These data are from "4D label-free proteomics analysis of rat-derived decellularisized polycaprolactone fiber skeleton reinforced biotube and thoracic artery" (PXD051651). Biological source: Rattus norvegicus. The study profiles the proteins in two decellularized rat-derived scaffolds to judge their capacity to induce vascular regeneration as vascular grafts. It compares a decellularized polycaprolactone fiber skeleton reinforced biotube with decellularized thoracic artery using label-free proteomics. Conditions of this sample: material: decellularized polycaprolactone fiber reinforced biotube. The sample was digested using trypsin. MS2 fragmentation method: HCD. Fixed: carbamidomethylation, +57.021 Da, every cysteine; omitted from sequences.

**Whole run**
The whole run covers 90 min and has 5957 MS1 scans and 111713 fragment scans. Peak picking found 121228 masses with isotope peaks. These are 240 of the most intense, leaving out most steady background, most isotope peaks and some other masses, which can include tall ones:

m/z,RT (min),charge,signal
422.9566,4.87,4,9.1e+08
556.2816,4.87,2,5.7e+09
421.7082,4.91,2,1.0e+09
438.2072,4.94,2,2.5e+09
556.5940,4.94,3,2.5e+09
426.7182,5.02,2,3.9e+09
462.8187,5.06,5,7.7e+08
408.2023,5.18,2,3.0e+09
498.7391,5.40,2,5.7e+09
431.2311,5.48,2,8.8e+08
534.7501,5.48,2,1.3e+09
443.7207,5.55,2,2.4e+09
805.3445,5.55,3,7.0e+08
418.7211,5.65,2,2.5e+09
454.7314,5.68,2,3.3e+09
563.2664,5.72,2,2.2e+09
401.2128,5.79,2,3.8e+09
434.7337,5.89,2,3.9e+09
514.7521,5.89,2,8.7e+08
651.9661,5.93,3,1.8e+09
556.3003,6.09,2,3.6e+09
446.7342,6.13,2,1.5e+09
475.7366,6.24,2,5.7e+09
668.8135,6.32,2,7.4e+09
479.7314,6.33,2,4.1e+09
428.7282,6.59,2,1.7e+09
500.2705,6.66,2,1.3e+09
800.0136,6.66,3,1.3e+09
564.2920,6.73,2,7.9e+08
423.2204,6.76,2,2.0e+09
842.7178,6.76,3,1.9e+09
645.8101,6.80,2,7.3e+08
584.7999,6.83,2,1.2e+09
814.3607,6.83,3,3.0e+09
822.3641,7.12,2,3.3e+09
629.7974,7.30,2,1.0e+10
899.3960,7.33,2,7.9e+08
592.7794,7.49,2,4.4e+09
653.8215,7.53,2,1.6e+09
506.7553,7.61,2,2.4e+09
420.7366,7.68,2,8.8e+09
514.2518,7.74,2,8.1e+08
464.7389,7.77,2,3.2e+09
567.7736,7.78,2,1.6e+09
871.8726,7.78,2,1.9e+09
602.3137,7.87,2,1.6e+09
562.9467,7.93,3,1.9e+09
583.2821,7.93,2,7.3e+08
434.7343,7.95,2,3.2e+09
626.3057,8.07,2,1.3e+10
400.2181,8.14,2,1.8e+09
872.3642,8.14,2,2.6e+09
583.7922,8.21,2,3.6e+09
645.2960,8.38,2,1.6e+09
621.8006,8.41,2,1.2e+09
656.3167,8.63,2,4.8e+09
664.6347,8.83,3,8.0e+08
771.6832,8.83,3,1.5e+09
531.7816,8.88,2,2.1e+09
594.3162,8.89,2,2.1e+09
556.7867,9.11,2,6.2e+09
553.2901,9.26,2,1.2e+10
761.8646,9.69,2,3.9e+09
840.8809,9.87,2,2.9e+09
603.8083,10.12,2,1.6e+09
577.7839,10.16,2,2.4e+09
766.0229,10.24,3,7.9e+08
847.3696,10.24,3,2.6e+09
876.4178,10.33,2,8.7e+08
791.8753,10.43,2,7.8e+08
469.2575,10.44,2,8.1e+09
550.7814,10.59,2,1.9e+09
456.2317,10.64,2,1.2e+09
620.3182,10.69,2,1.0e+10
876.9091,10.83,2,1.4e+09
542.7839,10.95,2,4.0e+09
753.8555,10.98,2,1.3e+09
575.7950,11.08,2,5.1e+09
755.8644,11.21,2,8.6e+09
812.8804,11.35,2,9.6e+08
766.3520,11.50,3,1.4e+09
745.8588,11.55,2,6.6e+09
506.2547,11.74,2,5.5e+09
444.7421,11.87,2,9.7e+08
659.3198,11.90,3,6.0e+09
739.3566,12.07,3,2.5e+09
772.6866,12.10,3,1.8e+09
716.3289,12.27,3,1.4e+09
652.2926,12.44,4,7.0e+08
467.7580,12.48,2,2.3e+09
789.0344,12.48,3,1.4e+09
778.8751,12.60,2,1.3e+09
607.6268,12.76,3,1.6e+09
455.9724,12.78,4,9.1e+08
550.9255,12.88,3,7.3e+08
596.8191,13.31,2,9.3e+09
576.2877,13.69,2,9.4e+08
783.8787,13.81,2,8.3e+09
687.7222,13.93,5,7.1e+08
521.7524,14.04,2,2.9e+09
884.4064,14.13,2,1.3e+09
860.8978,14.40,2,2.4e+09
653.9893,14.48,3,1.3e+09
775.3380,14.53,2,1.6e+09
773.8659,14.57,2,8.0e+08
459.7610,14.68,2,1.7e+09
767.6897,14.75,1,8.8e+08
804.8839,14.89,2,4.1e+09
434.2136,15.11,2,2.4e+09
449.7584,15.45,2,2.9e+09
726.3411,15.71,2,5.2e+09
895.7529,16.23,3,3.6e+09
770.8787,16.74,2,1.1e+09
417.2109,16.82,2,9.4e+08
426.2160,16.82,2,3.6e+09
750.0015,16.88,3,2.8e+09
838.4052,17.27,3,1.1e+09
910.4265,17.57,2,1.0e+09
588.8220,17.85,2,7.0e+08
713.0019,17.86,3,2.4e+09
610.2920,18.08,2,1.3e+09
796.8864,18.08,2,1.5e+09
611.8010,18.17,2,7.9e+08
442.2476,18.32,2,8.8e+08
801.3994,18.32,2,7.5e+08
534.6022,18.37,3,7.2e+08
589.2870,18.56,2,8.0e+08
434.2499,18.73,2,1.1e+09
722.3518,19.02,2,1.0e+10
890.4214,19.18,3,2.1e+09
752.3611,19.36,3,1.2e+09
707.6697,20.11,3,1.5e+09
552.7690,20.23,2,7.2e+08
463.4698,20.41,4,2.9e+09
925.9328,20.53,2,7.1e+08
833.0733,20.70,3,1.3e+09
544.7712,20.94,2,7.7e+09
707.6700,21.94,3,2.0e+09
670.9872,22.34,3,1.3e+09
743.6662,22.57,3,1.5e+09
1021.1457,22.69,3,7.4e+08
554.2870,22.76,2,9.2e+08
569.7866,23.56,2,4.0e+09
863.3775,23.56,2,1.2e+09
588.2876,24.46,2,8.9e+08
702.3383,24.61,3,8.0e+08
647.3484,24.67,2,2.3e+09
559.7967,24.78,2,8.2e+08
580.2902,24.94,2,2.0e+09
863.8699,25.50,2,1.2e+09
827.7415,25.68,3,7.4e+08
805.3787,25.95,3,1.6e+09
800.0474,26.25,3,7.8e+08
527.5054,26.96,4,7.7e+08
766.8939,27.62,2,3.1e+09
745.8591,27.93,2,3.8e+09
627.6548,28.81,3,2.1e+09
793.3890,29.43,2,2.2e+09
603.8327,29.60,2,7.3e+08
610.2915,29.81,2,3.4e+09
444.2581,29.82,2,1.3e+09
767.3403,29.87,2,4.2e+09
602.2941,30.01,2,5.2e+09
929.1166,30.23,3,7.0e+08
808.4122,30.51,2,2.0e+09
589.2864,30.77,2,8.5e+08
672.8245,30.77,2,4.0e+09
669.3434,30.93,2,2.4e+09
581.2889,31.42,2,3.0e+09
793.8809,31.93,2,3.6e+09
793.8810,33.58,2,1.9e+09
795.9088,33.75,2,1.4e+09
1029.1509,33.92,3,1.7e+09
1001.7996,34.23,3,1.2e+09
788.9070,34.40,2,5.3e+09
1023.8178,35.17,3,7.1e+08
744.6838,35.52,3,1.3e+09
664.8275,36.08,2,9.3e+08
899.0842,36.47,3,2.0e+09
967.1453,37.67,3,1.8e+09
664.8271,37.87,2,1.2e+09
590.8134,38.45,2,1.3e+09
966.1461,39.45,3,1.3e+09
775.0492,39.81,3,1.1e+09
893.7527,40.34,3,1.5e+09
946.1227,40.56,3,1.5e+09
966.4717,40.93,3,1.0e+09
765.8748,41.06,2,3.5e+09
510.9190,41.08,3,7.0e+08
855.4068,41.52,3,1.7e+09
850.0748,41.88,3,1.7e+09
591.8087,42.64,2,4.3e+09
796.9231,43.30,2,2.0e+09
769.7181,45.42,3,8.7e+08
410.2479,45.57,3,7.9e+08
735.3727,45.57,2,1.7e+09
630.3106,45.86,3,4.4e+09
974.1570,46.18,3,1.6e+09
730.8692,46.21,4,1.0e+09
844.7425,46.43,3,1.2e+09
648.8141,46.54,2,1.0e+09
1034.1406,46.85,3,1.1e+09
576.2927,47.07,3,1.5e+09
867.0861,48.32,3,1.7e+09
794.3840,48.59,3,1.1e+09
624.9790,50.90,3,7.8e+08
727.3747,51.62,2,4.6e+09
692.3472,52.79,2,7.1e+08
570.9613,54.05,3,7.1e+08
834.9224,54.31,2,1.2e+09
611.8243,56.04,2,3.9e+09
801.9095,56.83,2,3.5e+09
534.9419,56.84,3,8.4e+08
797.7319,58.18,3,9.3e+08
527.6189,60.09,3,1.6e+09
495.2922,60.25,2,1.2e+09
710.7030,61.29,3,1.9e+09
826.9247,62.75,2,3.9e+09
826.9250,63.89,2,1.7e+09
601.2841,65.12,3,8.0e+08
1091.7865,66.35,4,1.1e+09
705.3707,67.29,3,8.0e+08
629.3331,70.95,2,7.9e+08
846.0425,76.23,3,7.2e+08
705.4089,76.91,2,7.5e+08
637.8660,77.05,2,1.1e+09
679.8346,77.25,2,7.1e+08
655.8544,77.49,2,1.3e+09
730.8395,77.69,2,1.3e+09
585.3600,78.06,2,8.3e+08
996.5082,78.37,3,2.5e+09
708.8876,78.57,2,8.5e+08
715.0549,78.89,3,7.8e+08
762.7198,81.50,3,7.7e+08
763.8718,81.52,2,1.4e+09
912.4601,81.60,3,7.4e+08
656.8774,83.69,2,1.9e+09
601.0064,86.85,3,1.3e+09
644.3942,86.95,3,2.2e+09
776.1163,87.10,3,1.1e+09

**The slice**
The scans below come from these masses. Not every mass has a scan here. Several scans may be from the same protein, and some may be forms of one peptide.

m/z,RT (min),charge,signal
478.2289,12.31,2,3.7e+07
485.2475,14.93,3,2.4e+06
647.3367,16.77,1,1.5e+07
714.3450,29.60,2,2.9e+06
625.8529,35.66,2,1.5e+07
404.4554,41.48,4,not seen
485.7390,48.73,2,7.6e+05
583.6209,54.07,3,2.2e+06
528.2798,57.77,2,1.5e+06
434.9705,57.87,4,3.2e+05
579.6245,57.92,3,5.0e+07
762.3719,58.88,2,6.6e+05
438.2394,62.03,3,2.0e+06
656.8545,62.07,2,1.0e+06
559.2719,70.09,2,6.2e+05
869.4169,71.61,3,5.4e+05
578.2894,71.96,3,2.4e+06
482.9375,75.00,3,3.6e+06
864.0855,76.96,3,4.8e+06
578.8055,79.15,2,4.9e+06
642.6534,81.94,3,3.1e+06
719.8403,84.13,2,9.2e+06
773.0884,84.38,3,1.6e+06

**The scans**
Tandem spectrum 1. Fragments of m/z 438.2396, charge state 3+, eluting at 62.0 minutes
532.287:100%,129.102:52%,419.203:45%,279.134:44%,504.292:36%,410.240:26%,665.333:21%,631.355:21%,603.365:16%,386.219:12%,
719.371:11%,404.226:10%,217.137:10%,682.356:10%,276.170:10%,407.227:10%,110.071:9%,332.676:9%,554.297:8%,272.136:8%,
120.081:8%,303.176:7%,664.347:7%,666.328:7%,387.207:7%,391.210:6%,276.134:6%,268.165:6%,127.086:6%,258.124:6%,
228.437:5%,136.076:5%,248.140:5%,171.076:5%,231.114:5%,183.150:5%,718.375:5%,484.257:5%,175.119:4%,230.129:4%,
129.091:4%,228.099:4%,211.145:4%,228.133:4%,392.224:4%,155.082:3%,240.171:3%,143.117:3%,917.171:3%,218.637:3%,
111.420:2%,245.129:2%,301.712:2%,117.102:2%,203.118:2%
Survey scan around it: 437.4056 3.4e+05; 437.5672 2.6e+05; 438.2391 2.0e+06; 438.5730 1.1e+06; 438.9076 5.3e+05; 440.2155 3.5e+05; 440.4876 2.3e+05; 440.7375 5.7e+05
Possible peptides: {"RDFLVQFKPY": "99%"}
Matched peaks: 120.081 = immonium F; 136.076 = immonium Y; 228.133 = internal-VQ; 248.140 = internal-QF-CO; 272.136 = b2; 276.134 = internal-QF; 276.170 = internal-FK; 279.134 = y2; 404.226 = internal-QFK; 407.227 = y3; 419.203 = b3; 504.292 = a4; 532.287 = b4; 554.297 = y4; 603.365 = a5; 631.355 = b5; 665.333 = y5-NH3; 682.356 = y5

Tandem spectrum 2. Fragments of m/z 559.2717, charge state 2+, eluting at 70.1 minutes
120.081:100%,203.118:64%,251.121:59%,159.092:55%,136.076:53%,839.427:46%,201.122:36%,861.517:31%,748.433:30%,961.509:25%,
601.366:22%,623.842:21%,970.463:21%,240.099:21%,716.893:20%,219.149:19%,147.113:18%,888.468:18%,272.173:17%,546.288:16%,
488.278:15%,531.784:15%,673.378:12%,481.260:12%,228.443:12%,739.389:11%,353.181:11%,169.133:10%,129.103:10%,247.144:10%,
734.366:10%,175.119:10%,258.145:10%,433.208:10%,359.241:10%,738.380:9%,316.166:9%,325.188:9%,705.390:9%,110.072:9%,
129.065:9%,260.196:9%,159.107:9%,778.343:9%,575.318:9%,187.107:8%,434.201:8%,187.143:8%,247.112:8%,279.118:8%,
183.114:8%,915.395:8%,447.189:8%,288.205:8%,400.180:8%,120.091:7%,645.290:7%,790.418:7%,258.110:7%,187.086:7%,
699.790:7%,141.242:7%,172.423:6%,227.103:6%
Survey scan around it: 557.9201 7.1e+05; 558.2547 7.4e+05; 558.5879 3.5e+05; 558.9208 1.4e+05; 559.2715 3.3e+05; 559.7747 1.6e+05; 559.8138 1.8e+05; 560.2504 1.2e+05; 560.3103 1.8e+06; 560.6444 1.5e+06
Possible peptides: {"FMTYEWLK": "90%"}
Matched peaks: 120.081 = immonium F; 129.103 = y1-H2O; 136.076 = immonium Y; 147.113 = y1; 159.092 = immonium W; 251.121 = a2; 260.196 = y2; 279.118 = b2; 575.318 = y4; 738.380 = y5; 839.427 = y6; 970.463 = y7

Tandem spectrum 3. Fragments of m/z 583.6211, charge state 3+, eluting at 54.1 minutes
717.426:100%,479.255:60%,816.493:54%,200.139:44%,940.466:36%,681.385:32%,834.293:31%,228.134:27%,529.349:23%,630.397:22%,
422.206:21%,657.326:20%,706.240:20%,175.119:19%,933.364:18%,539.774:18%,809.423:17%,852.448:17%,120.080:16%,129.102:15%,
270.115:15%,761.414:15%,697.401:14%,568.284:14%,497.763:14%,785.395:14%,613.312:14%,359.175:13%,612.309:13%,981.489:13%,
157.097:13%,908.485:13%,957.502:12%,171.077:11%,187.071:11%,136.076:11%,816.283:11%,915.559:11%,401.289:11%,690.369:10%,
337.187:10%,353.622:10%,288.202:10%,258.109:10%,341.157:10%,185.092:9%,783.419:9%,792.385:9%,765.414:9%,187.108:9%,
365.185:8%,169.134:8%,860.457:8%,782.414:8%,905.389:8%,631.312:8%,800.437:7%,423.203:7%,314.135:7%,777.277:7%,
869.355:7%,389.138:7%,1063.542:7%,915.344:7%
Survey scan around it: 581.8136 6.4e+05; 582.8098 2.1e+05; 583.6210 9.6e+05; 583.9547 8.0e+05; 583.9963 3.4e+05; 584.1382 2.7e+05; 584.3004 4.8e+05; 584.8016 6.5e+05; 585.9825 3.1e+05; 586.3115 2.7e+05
Possible peptides: {"N[Deamidated]GQEEM[Oxidation]AGVVSTQLIR": "95%"}
Matched peaks: 175.119 = y1; 228.134 = internal-AGV; 288.202 = y2; 401.289 = y3; 529.349 = y4; 630.397 = y5; 706.240 = b6; 717.426 = y6; 777.277 = b7; 816.283 = b8-H2O; 816.493 = y7; 834.293 = b8; 915.344 = b9-H2O; 915.559 = y8; 933.364 = b9

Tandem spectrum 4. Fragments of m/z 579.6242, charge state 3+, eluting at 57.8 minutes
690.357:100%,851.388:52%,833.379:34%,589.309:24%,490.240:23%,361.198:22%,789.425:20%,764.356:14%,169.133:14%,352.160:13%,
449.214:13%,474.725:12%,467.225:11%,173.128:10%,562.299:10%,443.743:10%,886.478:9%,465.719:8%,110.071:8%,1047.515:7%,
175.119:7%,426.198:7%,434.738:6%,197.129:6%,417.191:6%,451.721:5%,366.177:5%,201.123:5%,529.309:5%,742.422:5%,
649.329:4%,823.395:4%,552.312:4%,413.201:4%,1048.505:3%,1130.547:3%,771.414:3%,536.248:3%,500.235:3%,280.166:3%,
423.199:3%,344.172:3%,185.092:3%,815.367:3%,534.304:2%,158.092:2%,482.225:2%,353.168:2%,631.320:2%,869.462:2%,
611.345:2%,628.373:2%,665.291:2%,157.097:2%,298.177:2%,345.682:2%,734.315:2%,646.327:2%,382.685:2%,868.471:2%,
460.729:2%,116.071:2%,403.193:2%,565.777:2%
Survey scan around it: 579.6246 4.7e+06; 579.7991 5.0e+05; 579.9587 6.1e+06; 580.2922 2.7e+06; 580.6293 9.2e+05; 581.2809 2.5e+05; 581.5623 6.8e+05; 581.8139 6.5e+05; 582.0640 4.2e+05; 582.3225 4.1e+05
Possible peptides: {"VDHPSLDSPVTVEWR": "99%"}
Matched peaks: 110.071 = immonium H; 157.097 = internal-PS-CO; 158.092 = y1-NH3; 169.133 = internal-PV-CO; 173.128 = internal-SL-CO; 175.119 = y1; 185.092 = internal-PS; 197.129 = internal-PV; 201.123 = internal-SL; 280.166 = internal-PSL-H2O; 298.177 = internal-PSL; 344.172 = y2-NH3; 345.682 = y5^2+; 352.160 = b3; 361.198 = y2; 382.685 = b7^2+; 413.201 = internal-PSLD; 417.191 = b8-H2O^2+; 426.198 = b8^2+; 434.738 = y7-H2O^2+; 443.743 = y7^2+; 449.214 = b4; 465.719 = b9-H2O^2+; 474.725 = b9^2+; 490.240 = y3; 500.235 = internal-PSLDS; 536.248 = b5; 565.777 = b11-H2O^2+; 589.309 = y4; 631.320 = b6-H2O; 649.329 = b6; 690.357 = y5; 764.356 = b7; 771.414 = y6-H2O; 789.425 = y6; 823.395 = a8; 833.379 = b8-H2O; 851.388 = b8; 868.471 = y7-H2O; 886.478 = y7; 1047.515 = b10; 1130.547 = b11-H2O

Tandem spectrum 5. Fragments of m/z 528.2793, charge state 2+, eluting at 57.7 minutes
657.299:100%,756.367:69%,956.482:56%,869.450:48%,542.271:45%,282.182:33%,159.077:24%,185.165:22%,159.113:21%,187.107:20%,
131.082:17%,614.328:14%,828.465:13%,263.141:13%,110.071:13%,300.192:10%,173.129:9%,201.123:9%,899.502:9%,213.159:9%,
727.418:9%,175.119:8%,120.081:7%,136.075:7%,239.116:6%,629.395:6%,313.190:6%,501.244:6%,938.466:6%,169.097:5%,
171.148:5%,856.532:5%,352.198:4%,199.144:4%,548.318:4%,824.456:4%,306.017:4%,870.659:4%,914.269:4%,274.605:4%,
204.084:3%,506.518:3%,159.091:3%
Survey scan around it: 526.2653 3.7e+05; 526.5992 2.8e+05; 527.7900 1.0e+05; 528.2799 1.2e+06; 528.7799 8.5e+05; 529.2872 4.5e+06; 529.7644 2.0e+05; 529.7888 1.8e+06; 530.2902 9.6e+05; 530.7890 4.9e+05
Possible peptides: {"VSLVDGYFR": "99%"}
Matched peaks: 120.081 = immonium F; 136.075 = immonium Y; 159.113 = a2; 169.097 = b2-H2O; 173.129 = internal-SL-CO; 175.119 = y1; 185.165 = internal-LV-CO; 187.107 = b2; 201.123 = internal-SL; 213.159 = internal-LV; 282.182 = b3-H2O; 300.192 = b3; 542.271 = y4; 657.299 = y5; 756.367 = y6; 869.450 = y7; 938.466 = y8-H2O; 956.482 = y8

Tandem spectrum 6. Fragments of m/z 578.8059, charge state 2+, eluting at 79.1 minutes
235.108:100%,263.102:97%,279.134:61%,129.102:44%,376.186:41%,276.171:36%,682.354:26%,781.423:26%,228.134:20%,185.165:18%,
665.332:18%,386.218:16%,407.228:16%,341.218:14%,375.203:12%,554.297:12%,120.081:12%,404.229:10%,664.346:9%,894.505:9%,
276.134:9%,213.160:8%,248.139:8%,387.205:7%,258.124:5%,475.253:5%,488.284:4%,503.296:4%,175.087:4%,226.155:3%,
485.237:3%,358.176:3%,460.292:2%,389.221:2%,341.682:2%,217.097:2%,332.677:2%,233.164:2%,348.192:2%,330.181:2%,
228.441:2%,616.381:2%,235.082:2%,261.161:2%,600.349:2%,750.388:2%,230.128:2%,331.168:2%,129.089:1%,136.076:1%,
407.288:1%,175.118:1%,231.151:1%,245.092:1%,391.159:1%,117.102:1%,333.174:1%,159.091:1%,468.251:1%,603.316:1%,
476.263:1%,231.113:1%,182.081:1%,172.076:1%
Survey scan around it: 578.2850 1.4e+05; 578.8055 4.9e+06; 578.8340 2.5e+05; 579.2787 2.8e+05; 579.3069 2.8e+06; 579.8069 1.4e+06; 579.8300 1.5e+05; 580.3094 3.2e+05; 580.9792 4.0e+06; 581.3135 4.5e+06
Against scan 1, this peptide measures about 156.10 Da lighter. The peaks in common include scan 1's y2, y3, y4 and y5. Shifted by that mass: that scan's b3 to 263.102 (b2 here), b4 to 376.186 (b3 here), b5 to 475.253 (b4 here).
Possible peptides: {"DFLVQFKPY": "99%"}
Matched peaks: 120.081 = immonium F; 136.076 = immonium Y; 182.081 = y1; 185.165 = internal-LV-CO; 213.160 = internal-LV; 226.155 = internal-KP; 228.134 = internal-VQ; 233.164 = internal-FL-CO; 235.108 = a2; 245.092 = b2-H2O; 248.139 = internal-QF-CO; 261.161 = internal-FL; 263.102 = b2; 276.134 = internal-QF; 276.171 = internal-FK; 279.134 = y2; 341.218 = internal-LVQ; 341.682 = y5^2+; 348.192 = a3; 358.176 = b3-H2O; 375.203 = internal-VQF; 376.186 = b3; 389.221 = y3-H2O; 404.229 = internal-QFK; 407.228 = y3; 475.253 = b4; 488.284 = internal-FLVQ; 503.296 = internal-VQFK; 554.297 = y4; 603.316 = b5; 665.332 = y5-NH3; 682.354 = y5; 750.388 = b6; 781.423 = y6; 894.505 = y7

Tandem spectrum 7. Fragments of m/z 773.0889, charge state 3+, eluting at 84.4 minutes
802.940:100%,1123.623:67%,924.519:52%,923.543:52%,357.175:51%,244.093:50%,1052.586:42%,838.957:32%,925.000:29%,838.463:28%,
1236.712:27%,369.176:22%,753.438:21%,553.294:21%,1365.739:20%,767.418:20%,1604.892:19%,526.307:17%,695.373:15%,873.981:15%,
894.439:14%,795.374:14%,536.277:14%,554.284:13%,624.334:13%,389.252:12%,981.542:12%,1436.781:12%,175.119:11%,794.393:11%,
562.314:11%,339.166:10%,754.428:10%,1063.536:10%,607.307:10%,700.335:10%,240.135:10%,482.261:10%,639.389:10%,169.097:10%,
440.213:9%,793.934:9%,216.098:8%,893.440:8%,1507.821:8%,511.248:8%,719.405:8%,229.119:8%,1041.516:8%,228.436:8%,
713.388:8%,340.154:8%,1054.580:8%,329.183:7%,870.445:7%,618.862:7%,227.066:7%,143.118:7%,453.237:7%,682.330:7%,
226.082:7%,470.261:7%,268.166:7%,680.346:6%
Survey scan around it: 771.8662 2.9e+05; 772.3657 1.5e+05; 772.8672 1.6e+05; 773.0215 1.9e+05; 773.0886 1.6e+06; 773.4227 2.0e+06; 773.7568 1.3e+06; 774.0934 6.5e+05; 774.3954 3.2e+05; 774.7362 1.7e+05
Possible peptides: {"QDLLTAAPAAEIAEGLNLHTIR": "99%"}
Matched peaks: 169.097 = internal-AP; 175.119 = y1; 216.098 = a2; 226.082 = b2-H2O; 227.066 = b2-NH3; 229.119 = internal-DL; 240.135 = internal-AAP; 244.093 = b2; 329.183 = a3; 339.166 = b3-H2O; 340.154 = b3-NH3; 357.175 = b3; 369.176 = internal-PAAE; 389.252 = y3; 453.237 = b4-NH3; 470.261 = b4; 482.261 = internal-PAAEI; 526.307 = y4; 553.294 = b5-H2O; 554.284 = b5-NH3; 562.314 = y10^2+; 618.862 = y11^2+; 624.334 = b6-H2O; 639.389 = y5; 695.373 = b7-H2O; 713.388 = b7; 753.438 = y6; 754.428 = y14^2+; 767.418 = prec-NH3^3+; 793.934 = y15-H2O^2+; 802.940 = y15^2+; 838.463 = y16^2+; 838.957 = y16^2+ iso1; 873.981 = y17^2+; 923.543 = y8; 924.519 = y18^2+; 1052.586 = y9; 1063.536 = b11-H2O; 1123.623 = y10; 1236.712 = y11; 1365.739 = y12; 1436.781 = y13; 1507.821 = y14; 1604.892 = y15

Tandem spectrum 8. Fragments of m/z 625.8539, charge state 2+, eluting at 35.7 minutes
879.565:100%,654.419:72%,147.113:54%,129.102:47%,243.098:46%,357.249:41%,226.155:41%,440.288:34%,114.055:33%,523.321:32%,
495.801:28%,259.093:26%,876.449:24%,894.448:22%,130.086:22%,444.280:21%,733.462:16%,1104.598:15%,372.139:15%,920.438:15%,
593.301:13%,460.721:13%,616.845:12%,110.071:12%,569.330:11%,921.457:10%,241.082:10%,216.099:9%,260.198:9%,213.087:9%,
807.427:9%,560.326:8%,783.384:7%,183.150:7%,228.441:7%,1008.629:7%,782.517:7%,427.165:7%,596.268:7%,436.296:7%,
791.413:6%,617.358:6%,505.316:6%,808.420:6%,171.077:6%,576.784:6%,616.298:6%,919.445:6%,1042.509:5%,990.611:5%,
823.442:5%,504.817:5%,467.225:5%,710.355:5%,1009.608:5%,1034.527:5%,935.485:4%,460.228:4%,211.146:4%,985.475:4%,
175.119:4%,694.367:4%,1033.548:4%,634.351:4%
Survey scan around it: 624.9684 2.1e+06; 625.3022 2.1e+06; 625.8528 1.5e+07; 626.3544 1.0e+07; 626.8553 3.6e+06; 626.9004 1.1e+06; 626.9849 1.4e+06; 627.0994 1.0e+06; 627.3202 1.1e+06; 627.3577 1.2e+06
Possible peptides: {"[Acetyl]-AEEPKPISPLK": "99%"}
Matched peaks: 114.055 = b1; 129.102 = y1-H2O; 130.086 = y1-NH3; 147.113 = y1; 183.150 = internal-PI-CO; 211.146 = internal-PI; 226.155 = internal-PK; 241.082 = internal-EE-H2O; 243.098 = b2; 259.093 = internal-EE; 260.198 = y2; 357.249 = y3; 372.139 = b3; 440.288 = y8^2+; 444.280 = y4; 495.801 = y9-H2O^2+; 523.321 = internal-PKPIS; 560.326 = y10-H2O^2+; 569.330 = y10^2+; 616.845 = prec-H2O^2+; 654.419 = y6; 782.517 = y7; 807.427 = b7; 876.449 = b8-H2O; 879.565 = y8; 894.448 = b8; 990.611 = y9-H2O; 1104.598 = b10

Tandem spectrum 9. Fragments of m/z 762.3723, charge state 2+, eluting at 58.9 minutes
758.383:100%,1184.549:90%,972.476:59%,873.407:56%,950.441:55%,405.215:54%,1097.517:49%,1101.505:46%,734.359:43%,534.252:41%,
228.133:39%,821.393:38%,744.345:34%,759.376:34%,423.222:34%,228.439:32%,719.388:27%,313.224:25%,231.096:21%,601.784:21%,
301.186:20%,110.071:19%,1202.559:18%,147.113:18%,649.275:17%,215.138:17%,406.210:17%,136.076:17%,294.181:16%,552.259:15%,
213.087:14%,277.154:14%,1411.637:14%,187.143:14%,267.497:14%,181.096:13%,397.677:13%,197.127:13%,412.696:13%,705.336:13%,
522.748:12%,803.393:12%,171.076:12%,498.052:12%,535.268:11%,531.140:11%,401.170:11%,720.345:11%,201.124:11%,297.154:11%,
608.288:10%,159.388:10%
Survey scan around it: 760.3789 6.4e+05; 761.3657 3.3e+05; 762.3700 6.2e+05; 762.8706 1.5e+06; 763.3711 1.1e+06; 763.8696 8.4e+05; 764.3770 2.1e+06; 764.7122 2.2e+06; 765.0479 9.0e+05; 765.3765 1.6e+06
Possible peptides: {"[Gln->pyro-Glu]-QPITEVDPTHFEK": "95%"}
Matched peaks: 110.071 = immonium H; 147.113 = y1; 181.096 = a2; 187.143 = internal-IT-CO; 197.127 = internal-IT-H2O; 213.087 = internal-DP; 215.138 = internal-IT; 231.096 = internal-TE; 294.181 = a3; 405.215 = b4-H2O; 423.222 = b4; 534.252 = b5-H2O; 552.259 = b5; 601.784 = y10^2+; 758.383 = y6; 873.407 = y7; 972.476 = y8; 1101.505 = b10; 1184.549 = y10-H2O; 1202.559 = y10

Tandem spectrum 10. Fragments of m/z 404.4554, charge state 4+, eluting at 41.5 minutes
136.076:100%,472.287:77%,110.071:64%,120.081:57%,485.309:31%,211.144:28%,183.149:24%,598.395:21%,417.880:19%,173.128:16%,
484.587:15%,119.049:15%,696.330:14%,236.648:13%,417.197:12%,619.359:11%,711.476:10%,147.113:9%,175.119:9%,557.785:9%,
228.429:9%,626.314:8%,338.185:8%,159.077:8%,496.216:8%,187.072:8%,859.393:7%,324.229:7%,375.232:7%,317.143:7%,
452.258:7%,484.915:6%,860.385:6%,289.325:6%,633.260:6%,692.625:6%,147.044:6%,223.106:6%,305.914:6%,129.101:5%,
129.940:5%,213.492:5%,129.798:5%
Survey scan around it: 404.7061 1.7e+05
Possible peptides: {"YSLHGSVDHFPSLR": "99%"}
Matched peaks: 110.071 = immonium H; 120.081 = immonium F; 136.076 = immonium Y; 175.119 = y1; 223.106 = a2; 236.648 = y4^2+; 338.185 = internal-SLH; 375.232 = y3; 417.880 = y11^3+; 472.287 = y4; 484.587 = y13^3+; 557.785 = y10^2+; 619.359 = y5; 626.314 = y11^2+; 859.393 = b8

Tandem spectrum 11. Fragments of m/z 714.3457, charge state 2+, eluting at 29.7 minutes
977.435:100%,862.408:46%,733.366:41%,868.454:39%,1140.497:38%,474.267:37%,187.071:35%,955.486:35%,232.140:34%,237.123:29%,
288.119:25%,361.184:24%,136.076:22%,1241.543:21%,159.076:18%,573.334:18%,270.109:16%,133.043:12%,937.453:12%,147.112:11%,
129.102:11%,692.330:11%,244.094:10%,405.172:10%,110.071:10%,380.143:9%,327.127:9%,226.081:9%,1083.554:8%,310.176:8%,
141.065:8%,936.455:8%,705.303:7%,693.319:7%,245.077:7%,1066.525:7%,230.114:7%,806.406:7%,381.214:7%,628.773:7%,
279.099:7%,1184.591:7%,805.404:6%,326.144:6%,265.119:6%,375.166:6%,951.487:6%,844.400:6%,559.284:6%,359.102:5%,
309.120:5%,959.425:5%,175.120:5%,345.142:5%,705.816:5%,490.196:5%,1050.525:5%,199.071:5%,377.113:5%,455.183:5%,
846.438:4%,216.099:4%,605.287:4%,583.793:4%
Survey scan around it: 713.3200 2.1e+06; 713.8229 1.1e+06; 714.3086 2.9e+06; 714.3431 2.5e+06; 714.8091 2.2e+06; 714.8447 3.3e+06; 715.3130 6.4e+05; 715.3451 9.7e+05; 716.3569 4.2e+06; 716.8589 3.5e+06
Possible peptides: {"ENTQSPYNLAYK": "99%"}
Matched peaks: 129.102 = y1-H2O; 136.076 = immonium Y; 147.112 = y1; 216.099 = a2; 226.081 = b2-H2O; 244.094 = b2; 310.176 = y2; 327.127 = b3-H2O; 345.142 = b3; 375.166 = internal-PYN; 381.214 = y3; 455.183 = b4-H2O; 559.284 = internal-PYNLA; 583.793 = y10-H2O^2+; 868.454 = y7; 955.486 = y8; 1066.525 = y9-NH3; 1083.554 = y9; 1184.591 = y10

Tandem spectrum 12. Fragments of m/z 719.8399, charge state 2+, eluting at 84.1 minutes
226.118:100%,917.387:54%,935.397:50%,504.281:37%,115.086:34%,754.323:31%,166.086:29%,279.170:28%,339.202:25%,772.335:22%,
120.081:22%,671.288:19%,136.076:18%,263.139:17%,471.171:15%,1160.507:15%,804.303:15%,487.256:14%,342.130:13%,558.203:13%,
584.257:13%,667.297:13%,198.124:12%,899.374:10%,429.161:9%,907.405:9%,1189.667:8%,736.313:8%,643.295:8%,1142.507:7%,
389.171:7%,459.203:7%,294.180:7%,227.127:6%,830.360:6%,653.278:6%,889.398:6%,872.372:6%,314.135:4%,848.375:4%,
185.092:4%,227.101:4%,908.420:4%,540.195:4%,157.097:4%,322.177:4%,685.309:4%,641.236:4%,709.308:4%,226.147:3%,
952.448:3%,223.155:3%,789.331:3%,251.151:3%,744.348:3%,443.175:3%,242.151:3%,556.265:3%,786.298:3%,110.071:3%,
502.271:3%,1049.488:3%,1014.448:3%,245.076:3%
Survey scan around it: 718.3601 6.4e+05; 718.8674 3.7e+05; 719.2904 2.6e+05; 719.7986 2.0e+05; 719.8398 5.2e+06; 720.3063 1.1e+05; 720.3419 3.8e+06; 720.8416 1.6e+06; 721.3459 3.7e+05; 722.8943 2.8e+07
Possible peptides: {"SPEDELTYPQLF": "99%"}
Matched peaks: 120.081 = immonium F; 136.076 = immonium Y; 157.097 = a2; 166.086 = y1; 185.092 = b2; 198.124 = internal-PQ-CO; 226.118 = internal-PQ; 227.101 = internal-PE; 242.151 = internal-QL; 245.076 = internal-ED; 279.170 = y2; 314.135 = b3; 339.202 = internal-PQL; 342.130 = internal-PED; 429.161 = b4; 471.171 = internal-PEDE; 487.256 = y4-NH3; 504.281 = y4; 540.195 = b5-H2O; 558.203 = b5; 584.257 = internal-PEDEL; 643.295 = a6; 653.278 = b6-H2O; 671.288 = b6; 754.323 = b7-H2O; 772.335 = b7; 907.405 = a8; 917.387 = b8-H2O; 935.397 = b8; 1014.448 = b9-H2O; 1142.507 = b10-H2O; 1160.507 = b10

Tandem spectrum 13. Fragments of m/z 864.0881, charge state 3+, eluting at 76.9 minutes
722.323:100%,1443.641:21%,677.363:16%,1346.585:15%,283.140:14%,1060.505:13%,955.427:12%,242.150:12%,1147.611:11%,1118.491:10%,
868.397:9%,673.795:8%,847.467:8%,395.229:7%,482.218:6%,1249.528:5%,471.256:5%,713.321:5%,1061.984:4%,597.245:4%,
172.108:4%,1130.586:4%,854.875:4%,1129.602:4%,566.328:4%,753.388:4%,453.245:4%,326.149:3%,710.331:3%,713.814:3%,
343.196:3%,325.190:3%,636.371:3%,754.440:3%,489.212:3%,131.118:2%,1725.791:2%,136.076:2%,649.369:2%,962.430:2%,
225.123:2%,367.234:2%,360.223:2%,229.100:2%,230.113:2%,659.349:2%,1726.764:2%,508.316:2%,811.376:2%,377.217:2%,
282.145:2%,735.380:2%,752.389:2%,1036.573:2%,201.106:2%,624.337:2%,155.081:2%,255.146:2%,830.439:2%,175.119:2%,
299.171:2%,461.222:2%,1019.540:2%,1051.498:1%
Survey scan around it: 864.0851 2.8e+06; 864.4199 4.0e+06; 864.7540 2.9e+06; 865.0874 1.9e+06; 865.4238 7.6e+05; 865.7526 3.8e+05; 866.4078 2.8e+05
Possible peptides: {"LQTQPPSLPGQPPMYSGTIDCFR": "99%"}
Matched peaks: 136.076 = immonium Y; 155.081 = internal-PG; 175.119 = y1; 201.106 = internal-PM-CO; 225.123 = b2-NH3; 229.100 = internal-PM; 230.113 = internal-QT; 242.150 = b2; 282.145 = internal-PPS; 283.140 = internal-PGQ; 325.190 = b3-H2O; 343.196 = b3; 395.229 = internal-PPSL; 453.245 = b4-H2O; 471.256 = b4; 482.218 = y3; 597.245 = y4; 673.795 = y11^2+; 710.331 = y5; 713.321 = y12-H2O^2+; 713.814 = y12-NH3^2+; 722.323 = y12^2+; 752.389 = b7; 811.376 = y6; 847.467 = b8-H2O; 854.875 = y15-NH3^2+; 868.397 = y7; 955.427 = y8; 1051.498 = y19-H2O^2+; 1060.505 = y19^2+; 1118.491 = y9; 1129.602 = b11-H2O; 1130.586 = b11-NH3; 1147.611 = b11; 1249.528 = y10; 1346.585 = y11; 1443.641 = y12

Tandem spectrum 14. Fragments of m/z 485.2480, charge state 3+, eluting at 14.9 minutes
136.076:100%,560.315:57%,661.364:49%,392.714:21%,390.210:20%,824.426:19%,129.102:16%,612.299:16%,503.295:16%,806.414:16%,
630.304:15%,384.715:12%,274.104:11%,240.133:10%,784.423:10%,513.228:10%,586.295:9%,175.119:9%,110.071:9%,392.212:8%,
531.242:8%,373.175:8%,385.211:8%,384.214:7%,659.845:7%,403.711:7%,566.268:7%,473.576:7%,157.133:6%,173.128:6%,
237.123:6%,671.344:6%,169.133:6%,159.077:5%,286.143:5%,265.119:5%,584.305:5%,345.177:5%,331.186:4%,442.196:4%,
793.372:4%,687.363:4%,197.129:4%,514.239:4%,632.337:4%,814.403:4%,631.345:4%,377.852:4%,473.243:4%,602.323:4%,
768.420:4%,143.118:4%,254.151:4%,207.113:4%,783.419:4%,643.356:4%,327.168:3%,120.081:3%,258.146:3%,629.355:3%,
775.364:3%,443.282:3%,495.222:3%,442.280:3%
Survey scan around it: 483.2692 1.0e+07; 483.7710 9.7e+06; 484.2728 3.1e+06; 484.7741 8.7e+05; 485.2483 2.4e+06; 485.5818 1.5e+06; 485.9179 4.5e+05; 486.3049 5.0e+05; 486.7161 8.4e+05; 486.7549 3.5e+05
Possible peptides: {"EKSDAVYTGLNTR": "99%"}
Matched peaks: 136.076 = immonium Y; 159.077 = internal-TG; 175.119 = y1; 237.123 = internal-YT-CO; 240.133 = b2-H2O; 258.146 = b2; 265.119 = internal-YT; 274.104 = internal-SDA; 327.168 = b3-H2O; 331.186 = y6^2+; 345.177 = b3; 373.175 = internal-SDAV; 390.210 = y3; 403.711 = y7-H2O^2+; 442.196 = b4-H2O; 503.295 = y4; 513.228 = b5-H2O; 531.242 = b5; 560.315 = y5; 612.299 = b6-H2O; 630.304 = b6; 643.356 = y6-H2O; 661.364 = y6; 775.364 = b7-H2O; 793.372 = b7; 806.414 = y7-H2O; 824.426 = y7

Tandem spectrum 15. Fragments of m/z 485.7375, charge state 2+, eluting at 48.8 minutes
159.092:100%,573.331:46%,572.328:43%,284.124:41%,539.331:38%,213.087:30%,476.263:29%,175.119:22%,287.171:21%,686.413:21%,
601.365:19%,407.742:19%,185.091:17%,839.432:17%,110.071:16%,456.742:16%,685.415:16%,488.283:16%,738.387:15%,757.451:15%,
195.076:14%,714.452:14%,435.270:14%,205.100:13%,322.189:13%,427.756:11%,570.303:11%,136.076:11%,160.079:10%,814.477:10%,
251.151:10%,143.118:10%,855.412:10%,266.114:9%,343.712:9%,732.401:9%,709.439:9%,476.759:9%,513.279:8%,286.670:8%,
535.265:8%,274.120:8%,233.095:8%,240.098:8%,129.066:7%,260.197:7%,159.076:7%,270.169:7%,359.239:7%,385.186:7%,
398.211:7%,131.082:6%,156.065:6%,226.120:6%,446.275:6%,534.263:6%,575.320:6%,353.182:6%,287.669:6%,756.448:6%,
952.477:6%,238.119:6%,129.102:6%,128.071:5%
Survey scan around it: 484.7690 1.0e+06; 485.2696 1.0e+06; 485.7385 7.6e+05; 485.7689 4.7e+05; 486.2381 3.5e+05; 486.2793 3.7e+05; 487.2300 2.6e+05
Relative to scan 2, this peptide measures about 147.07 Da lighter. Shared peaks include that scan's y2, y4, y5 and y6.
Possible peptides: {"MTYEWLK": "85%", "something else": "15%"}
Matched peaks: 129.102 = y1-H2O; 136.076 = immonium Y; 159.092 = immonium W; 205.100 = a2; 233.095 = b2; 260.197 = y2; 446.275 = y3; 575.320 = y4; 738.387 = y5; 839.432 = y6

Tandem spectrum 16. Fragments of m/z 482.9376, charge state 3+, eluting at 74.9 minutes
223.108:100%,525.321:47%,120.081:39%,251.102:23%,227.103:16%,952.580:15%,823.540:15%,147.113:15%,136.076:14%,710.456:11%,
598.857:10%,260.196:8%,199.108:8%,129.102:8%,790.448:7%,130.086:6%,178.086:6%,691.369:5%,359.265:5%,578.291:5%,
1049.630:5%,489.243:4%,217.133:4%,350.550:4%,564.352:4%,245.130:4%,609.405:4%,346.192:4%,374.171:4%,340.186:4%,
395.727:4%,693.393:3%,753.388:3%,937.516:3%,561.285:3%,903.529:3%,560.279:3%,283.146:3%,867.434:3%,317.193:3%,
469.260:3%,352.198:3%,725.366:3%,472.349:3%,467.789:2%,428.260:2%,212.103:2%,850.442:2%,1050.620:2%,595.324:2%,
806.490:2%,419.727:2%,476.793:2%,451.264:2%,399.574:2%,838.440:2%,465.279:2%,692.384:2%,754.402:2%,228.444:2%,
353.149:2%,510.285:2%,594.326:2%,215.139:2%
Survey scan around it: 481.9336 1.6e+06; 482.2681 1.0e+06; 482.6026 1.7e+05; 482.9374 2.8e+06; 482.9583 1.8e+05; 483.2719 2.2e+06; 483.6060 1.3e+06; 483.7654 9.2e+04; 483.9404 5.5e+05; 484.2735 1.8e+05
Possible peptides: {"SYFPEITHIVIK": "99%"}
Matched peaks: 120.081 = immonium F; 129.102 = y1-H2O; 130.086 = y1-NH3; 136.076 = immonium Y; 147.113 = y1; 199.108 = internal-PE-CO; 215.139 = internal-IT; 217.133 = internal-FP-CO; 223.108 = a2; 227.103 = internal-PE; 245.130 = internal-FP; 251.102 = b2; 260.196 = y2; 340.186 = internal-PEI; 350.550 = y9^3+; 352.198 = internal-ITH; 359.265 = y3; 374.171 = internal-FPE; 399.574 = y10^3+; 451.264 = internal-THIV; 465.279 = internal-ITHI; 467.789 = y8-H2O^2+; 472.349 = y4; 476.793 = y8^2+; 525.321 = y9^2+; 578.291 = internal-PEITH; 598.857 = y10^2+; 609.405 = y5; 710.456 = y6; 823.540 = y7; 952.580 = y8; 1049.630 = y9

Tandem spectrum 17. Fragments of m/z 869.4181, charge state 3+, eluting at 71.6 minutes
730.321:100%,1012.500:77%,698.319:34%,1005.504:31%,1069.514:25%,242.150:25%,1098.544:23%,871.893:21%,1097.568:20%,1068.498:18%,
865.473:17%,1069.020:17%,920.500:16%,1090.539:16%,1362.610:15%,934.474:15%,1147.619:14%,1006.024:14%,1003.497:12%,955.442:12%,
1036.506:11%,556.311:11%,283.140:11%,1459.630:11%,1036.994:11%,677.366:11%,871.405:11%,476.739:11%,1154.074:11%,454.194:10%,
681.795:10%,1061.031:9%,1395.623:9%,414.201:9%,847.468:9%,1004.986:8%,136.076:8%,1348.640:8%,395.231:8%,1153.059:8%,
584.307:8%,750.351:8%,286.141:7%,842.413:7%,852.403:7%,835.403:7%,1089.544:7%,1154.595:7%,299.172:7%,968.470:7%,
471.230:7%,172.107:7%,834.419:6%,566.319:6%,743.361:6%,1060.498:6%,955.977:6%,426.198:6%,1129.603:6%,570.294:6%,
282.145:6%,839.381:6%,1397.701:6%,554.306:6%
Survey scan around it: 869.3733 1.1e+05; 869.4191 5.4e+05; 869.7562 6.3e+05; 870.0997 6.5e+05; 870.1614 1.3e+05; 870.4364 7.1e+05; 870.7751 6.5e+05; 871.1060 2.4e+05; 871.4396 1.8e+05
Relative to scan 13, the neutral mass is about 15.99 Da heavier. Shared peaks include scan 13's b2, b11 and y8. Shifted by that mass, divided by the ion's charge: that scan's y11^2+ to 681.795, y12 to 1459.630, y12^2+ to 730.321, y19^2+ to 1068.498.
Possible peptides: {"LQTQPPSLPGQPPM[Oxidation]YSGTIDCFR": "90%"}
Matched peaks: 136.076 = immonium Y; 242.150 = b2; 282.145 = internal-PPS; 283.140 = internal-PGQ; 395.231 = internal-PPSL; 681.795 = y11^2+; 698.319 = y12-CH4SO^2+; 730.321 = y12^2+; 847.468 = b8-H2O; 865.473 = b8; 955.442 = y8; 1068.498 = y19^2+; 1129.603 = b11-H2O; 1147.619 = b11; 1459.630 = y12

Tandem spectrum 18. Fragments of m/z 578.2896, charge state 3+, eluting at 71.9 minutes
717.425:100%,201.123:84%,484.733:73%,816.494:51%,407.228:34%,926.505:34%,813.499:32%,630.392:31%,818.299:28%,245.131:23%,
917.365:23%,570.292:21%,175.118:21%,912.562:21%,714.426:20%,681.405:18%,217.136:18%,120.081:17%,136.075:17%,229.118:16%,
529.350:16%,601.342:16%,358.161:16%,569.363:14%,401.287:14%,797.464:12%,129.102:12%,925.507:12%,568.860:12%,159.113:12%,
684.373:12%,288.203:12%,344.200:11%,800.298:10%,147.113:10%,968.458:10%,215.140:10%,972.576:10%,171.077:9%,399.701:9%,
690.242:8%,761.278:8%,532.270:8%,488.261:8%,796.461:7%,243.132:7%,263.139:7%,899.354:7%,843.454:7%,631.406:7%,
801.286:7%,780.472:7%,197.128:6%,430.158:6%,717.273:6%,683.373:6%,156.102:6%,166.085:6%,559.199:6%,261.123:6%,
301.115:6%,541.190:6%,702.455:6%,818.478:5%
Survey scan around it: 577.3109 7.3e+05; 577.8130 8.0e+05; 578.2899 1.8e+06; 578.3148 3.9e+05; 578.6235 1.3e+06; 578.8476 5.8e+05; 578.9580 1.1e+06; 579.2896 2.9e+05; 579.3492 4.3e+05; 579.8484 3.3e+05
Relative to scan 3, the neutral mass is about 15.99 Da lighter. Shared peaks include that scan's y1, y2, y3, y4, y5, y6 and y7. Shifted by that mass: that scan's b6 to 690.242, b7 to 761.278, b8 to 818.299, b9 to 917.365.
Possible peptides: {"N[Deamidated]GQEEMAGVVSTQLIR": "98%"}
Matched peaks: 175.118 = y1; 288.203 = y2; 301.115 = b3; 401.287 = y3; 430.158 = b4; 529.350 = y4; 541.190 = b5-H2O; 559.199 = b5; 630.392 = y5; 690.242 = b6; 717.425 = y6; 761.278 = b7; 816.494 = y7; 818.299 = b8; 899.354 = b9-H2O; 917.365 = b9; 972.576 = y9

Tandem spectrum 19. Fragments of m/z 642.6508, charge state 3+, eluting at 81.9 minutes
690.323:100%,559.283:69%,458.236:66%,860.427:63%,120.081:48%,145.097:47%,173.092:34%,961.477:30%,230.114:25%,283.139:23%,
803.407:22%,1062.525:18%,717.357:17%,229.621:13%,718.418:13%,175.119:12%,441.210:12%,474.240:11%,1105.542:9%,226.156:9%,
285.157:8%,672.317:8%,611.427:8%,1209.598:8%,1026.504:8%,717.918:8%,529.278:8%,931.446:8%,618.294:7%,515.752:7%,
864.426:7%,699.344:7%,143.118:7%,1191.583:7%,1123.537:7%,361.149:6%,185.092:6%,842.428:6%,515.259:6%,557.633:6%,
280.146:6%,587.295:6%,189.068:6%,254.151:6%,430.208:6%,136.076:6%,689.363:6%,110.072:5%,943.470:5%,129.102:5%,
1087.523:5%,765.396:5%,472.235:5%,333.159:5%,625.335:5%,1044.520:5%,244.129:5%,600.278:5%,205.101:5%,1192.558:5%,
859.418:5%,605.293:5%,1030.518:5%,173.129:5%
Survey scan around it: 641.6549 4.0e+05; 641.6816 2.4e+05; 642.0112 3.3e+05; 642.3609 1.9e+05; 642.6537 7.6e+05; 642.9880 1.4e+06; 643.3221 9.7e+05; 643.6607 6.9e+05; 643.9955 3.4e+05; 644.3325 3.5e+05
Possible peptides: {"TAGMLSGVFTTGIMTPGER": "99%"}
Matched peaks: 120.081 = immonium F; 145.097 = a2; 173.092 = b2; 175.119 = y1; 189.068 = internal-GM; 229.621 = y4^2+; 230.114 = b3; 244.129 = internal-SGV; 280.146 = y5^2+; 333.159 = a4; 361.149 = b4; 441.210 = y4-NH3; 458.236 = y4; 472.235 = y9-H2O^2+; 474.240 = b5; 559.283 = y5; 600.278 = b7-H2O; 605.293 = y11^2+; 618.294 = b7; 672.317 = y6-H2O; 689.363 = a8; 690.323 = y6; 699.344 = b8-H2O; 717.357 = b8; 803.407 = y7; 860.427 = y8; 864.426 = b9; 943.470 = y9-H2O; 961.477 = y9; 1044.520 = y10-H2O; 1062.525 = y10; 1105.542 = b12-H2O; 1123.537 = b12; 1191.583 = y11-H2O; 1192.558 = y11-NH3; 1209.598 = y11

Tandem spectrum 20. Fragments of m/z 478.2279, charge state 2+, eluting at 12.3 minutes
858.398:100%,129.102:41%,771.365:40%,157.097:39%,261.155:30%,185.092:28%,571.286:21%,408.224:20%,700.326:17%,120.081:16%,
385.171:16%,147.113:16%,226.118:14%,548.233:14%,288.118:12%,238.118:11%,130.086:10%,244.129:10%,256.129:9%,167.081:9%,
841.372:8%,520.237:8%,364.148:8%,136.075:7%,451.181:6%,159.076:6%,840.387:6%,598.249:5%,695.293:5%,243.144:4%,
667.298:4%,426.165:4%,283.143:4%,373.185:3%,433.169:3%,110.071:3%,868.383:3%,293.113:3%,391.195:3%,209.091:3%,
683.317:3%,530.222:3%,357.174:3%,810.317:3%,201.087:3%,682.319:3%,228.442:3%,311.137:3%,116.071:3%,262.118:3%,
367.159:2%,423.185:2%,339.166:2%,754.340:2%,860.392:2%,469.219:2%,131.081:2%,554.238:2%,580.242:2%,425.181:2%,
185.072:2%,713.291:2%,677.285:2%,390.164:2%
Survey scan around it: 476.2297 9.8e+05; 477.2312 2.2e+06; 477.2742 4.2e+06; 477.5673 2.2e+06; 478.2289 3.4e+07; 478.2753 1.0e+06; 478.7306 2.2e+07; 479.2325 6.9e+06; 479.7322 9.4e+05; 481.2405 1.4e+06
Possible peptides: {"PSAEYFNK": "99%"}
Matched peaks: 120.081 = immonium F; 129.102 = y1-H2O; 130.086 = y1-NH3; 131.081 = internal-SA-CO; 136.075 = immonium Y; 147.113 = y1; 157.097 = a2; 159.076 = internal-SA; 167.081 = b2-H2O; 185.092 = b2; 201.087 = internal-AE; 238.118 = b3-H2O; 243.144 = y2-H2O; 244.129 = y2-NH3; 256.129 = b3; 261.155 = y2; 262.118 = internal-FN; 283.143 = internal-YF-CO; 288.118 = internal-SAE; 293.113 = internal-EY; 311.137 = internal-YF; 357.174 = a4; 364.148 = internal-AEY; 367.159 = b4-H2O; 385.171 = b4; 391.195 = y3-NH3; 408.224 = y3; 425.181 = internal-YFN; 451.181 = internal-SAEY; 469.219 = prec-H2O^2+; 520.237 = a5; 530.222 = b5-H2O; 548.233 = b5; 571.286 = y4; 677.285 = b6-H2O; 682.319 = y5-H2O; 700.326 = y5; 754.340 = y6-NH3; 771.365 = y6; 840.387 = y7-H2O; 841.372 = y7-NH3; 858.398 = y7

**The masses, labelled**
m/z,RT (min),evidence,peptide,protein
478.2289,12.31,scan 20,PSAEYFNK,RT1-Bu beta
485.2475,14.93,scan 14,EKSDAVYTGLNTR,Fcer1g
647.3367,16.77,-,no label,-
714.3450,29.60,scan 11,ENTQSPYNLAYK,Atp6ap2
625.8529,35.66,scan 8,[Acetyl]-AEEPKPISPLK,Slc25a20
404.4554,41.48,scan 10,YSLHGSVDHFPSLR,Jak1
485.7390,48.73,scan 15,MTYEWLK,Slc25a20
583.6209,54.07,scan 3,N[Deamidated]GQEEM[Oxidation]AGVVSTQLIR,RT1-Bu beta
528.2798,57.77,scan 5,VSLVDGYFR,Jak1
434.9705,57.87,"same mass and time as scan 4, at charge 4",VDHPSLDSPVTVEWR,RT1-Bu beta
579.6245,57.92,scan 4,VDHPSLDSPVTVEWR,RT1-Bu beta
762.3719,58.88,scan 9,[Gln->pyro-Glu]-QPITEVDPTHFEK,Jak1
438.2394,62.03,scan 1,RDFLVQFKPY,RT1-Bu beta
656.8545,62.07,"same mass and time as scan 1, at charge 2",RDFLVQFKPY,RT1-Bu beta
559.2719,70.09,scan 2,FMTYEWLK,Slc25a20
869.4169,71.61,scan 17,LQTQPPSLPGQPPM[Oxidation]YSGTIDCFR,Slc25a20
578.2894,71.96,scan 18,N[Deamidated]GQEEMAGVVSTQLIR,RT1-Bu beta
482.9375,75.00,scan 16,SYFPEITHIVIK,Jak1
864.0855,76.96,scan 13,LQTQPPSLPGQPPMYSGTIDCFR,Slc25a20
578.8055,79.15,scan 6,DFLVQFKPY,RT1-Bu beta
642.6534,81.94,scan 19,TAGMLSGVFTTGIMTPGER,Slc25a20
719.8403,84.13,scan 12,SPEDELTYPQLF,Slc25a20
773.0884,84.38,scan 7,QDLLTAAPAAEIAEGLNLHTIR,Arl3

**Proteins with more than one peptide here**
- Scans 1, 3, 4, 6, 18 and 20: 5 peptides of MHC class II antigen (RT1-Bu beta, Q70RH8). These scans cover residues 16-25, 67-74, 144-159 and 185-199 of its 245 residues.
- Scans 2, 8, 12, 13, 15, 17 and 19: 6 peptides of Mitochondrial carnitine/acylcarnitine carrier protein (Slc25a20, P97521). These scans cover residues 2-12, 38-60, 103-133 and 187-194 of its 301 residues.
- Scans 5, 9, 10 and 16: 4 peptides of Tyrosine-protein kinase (Jak1, A6JRN2). These scans cover residues 367-378, 406-414, 506-519 and 859-871 of its 1153 residues.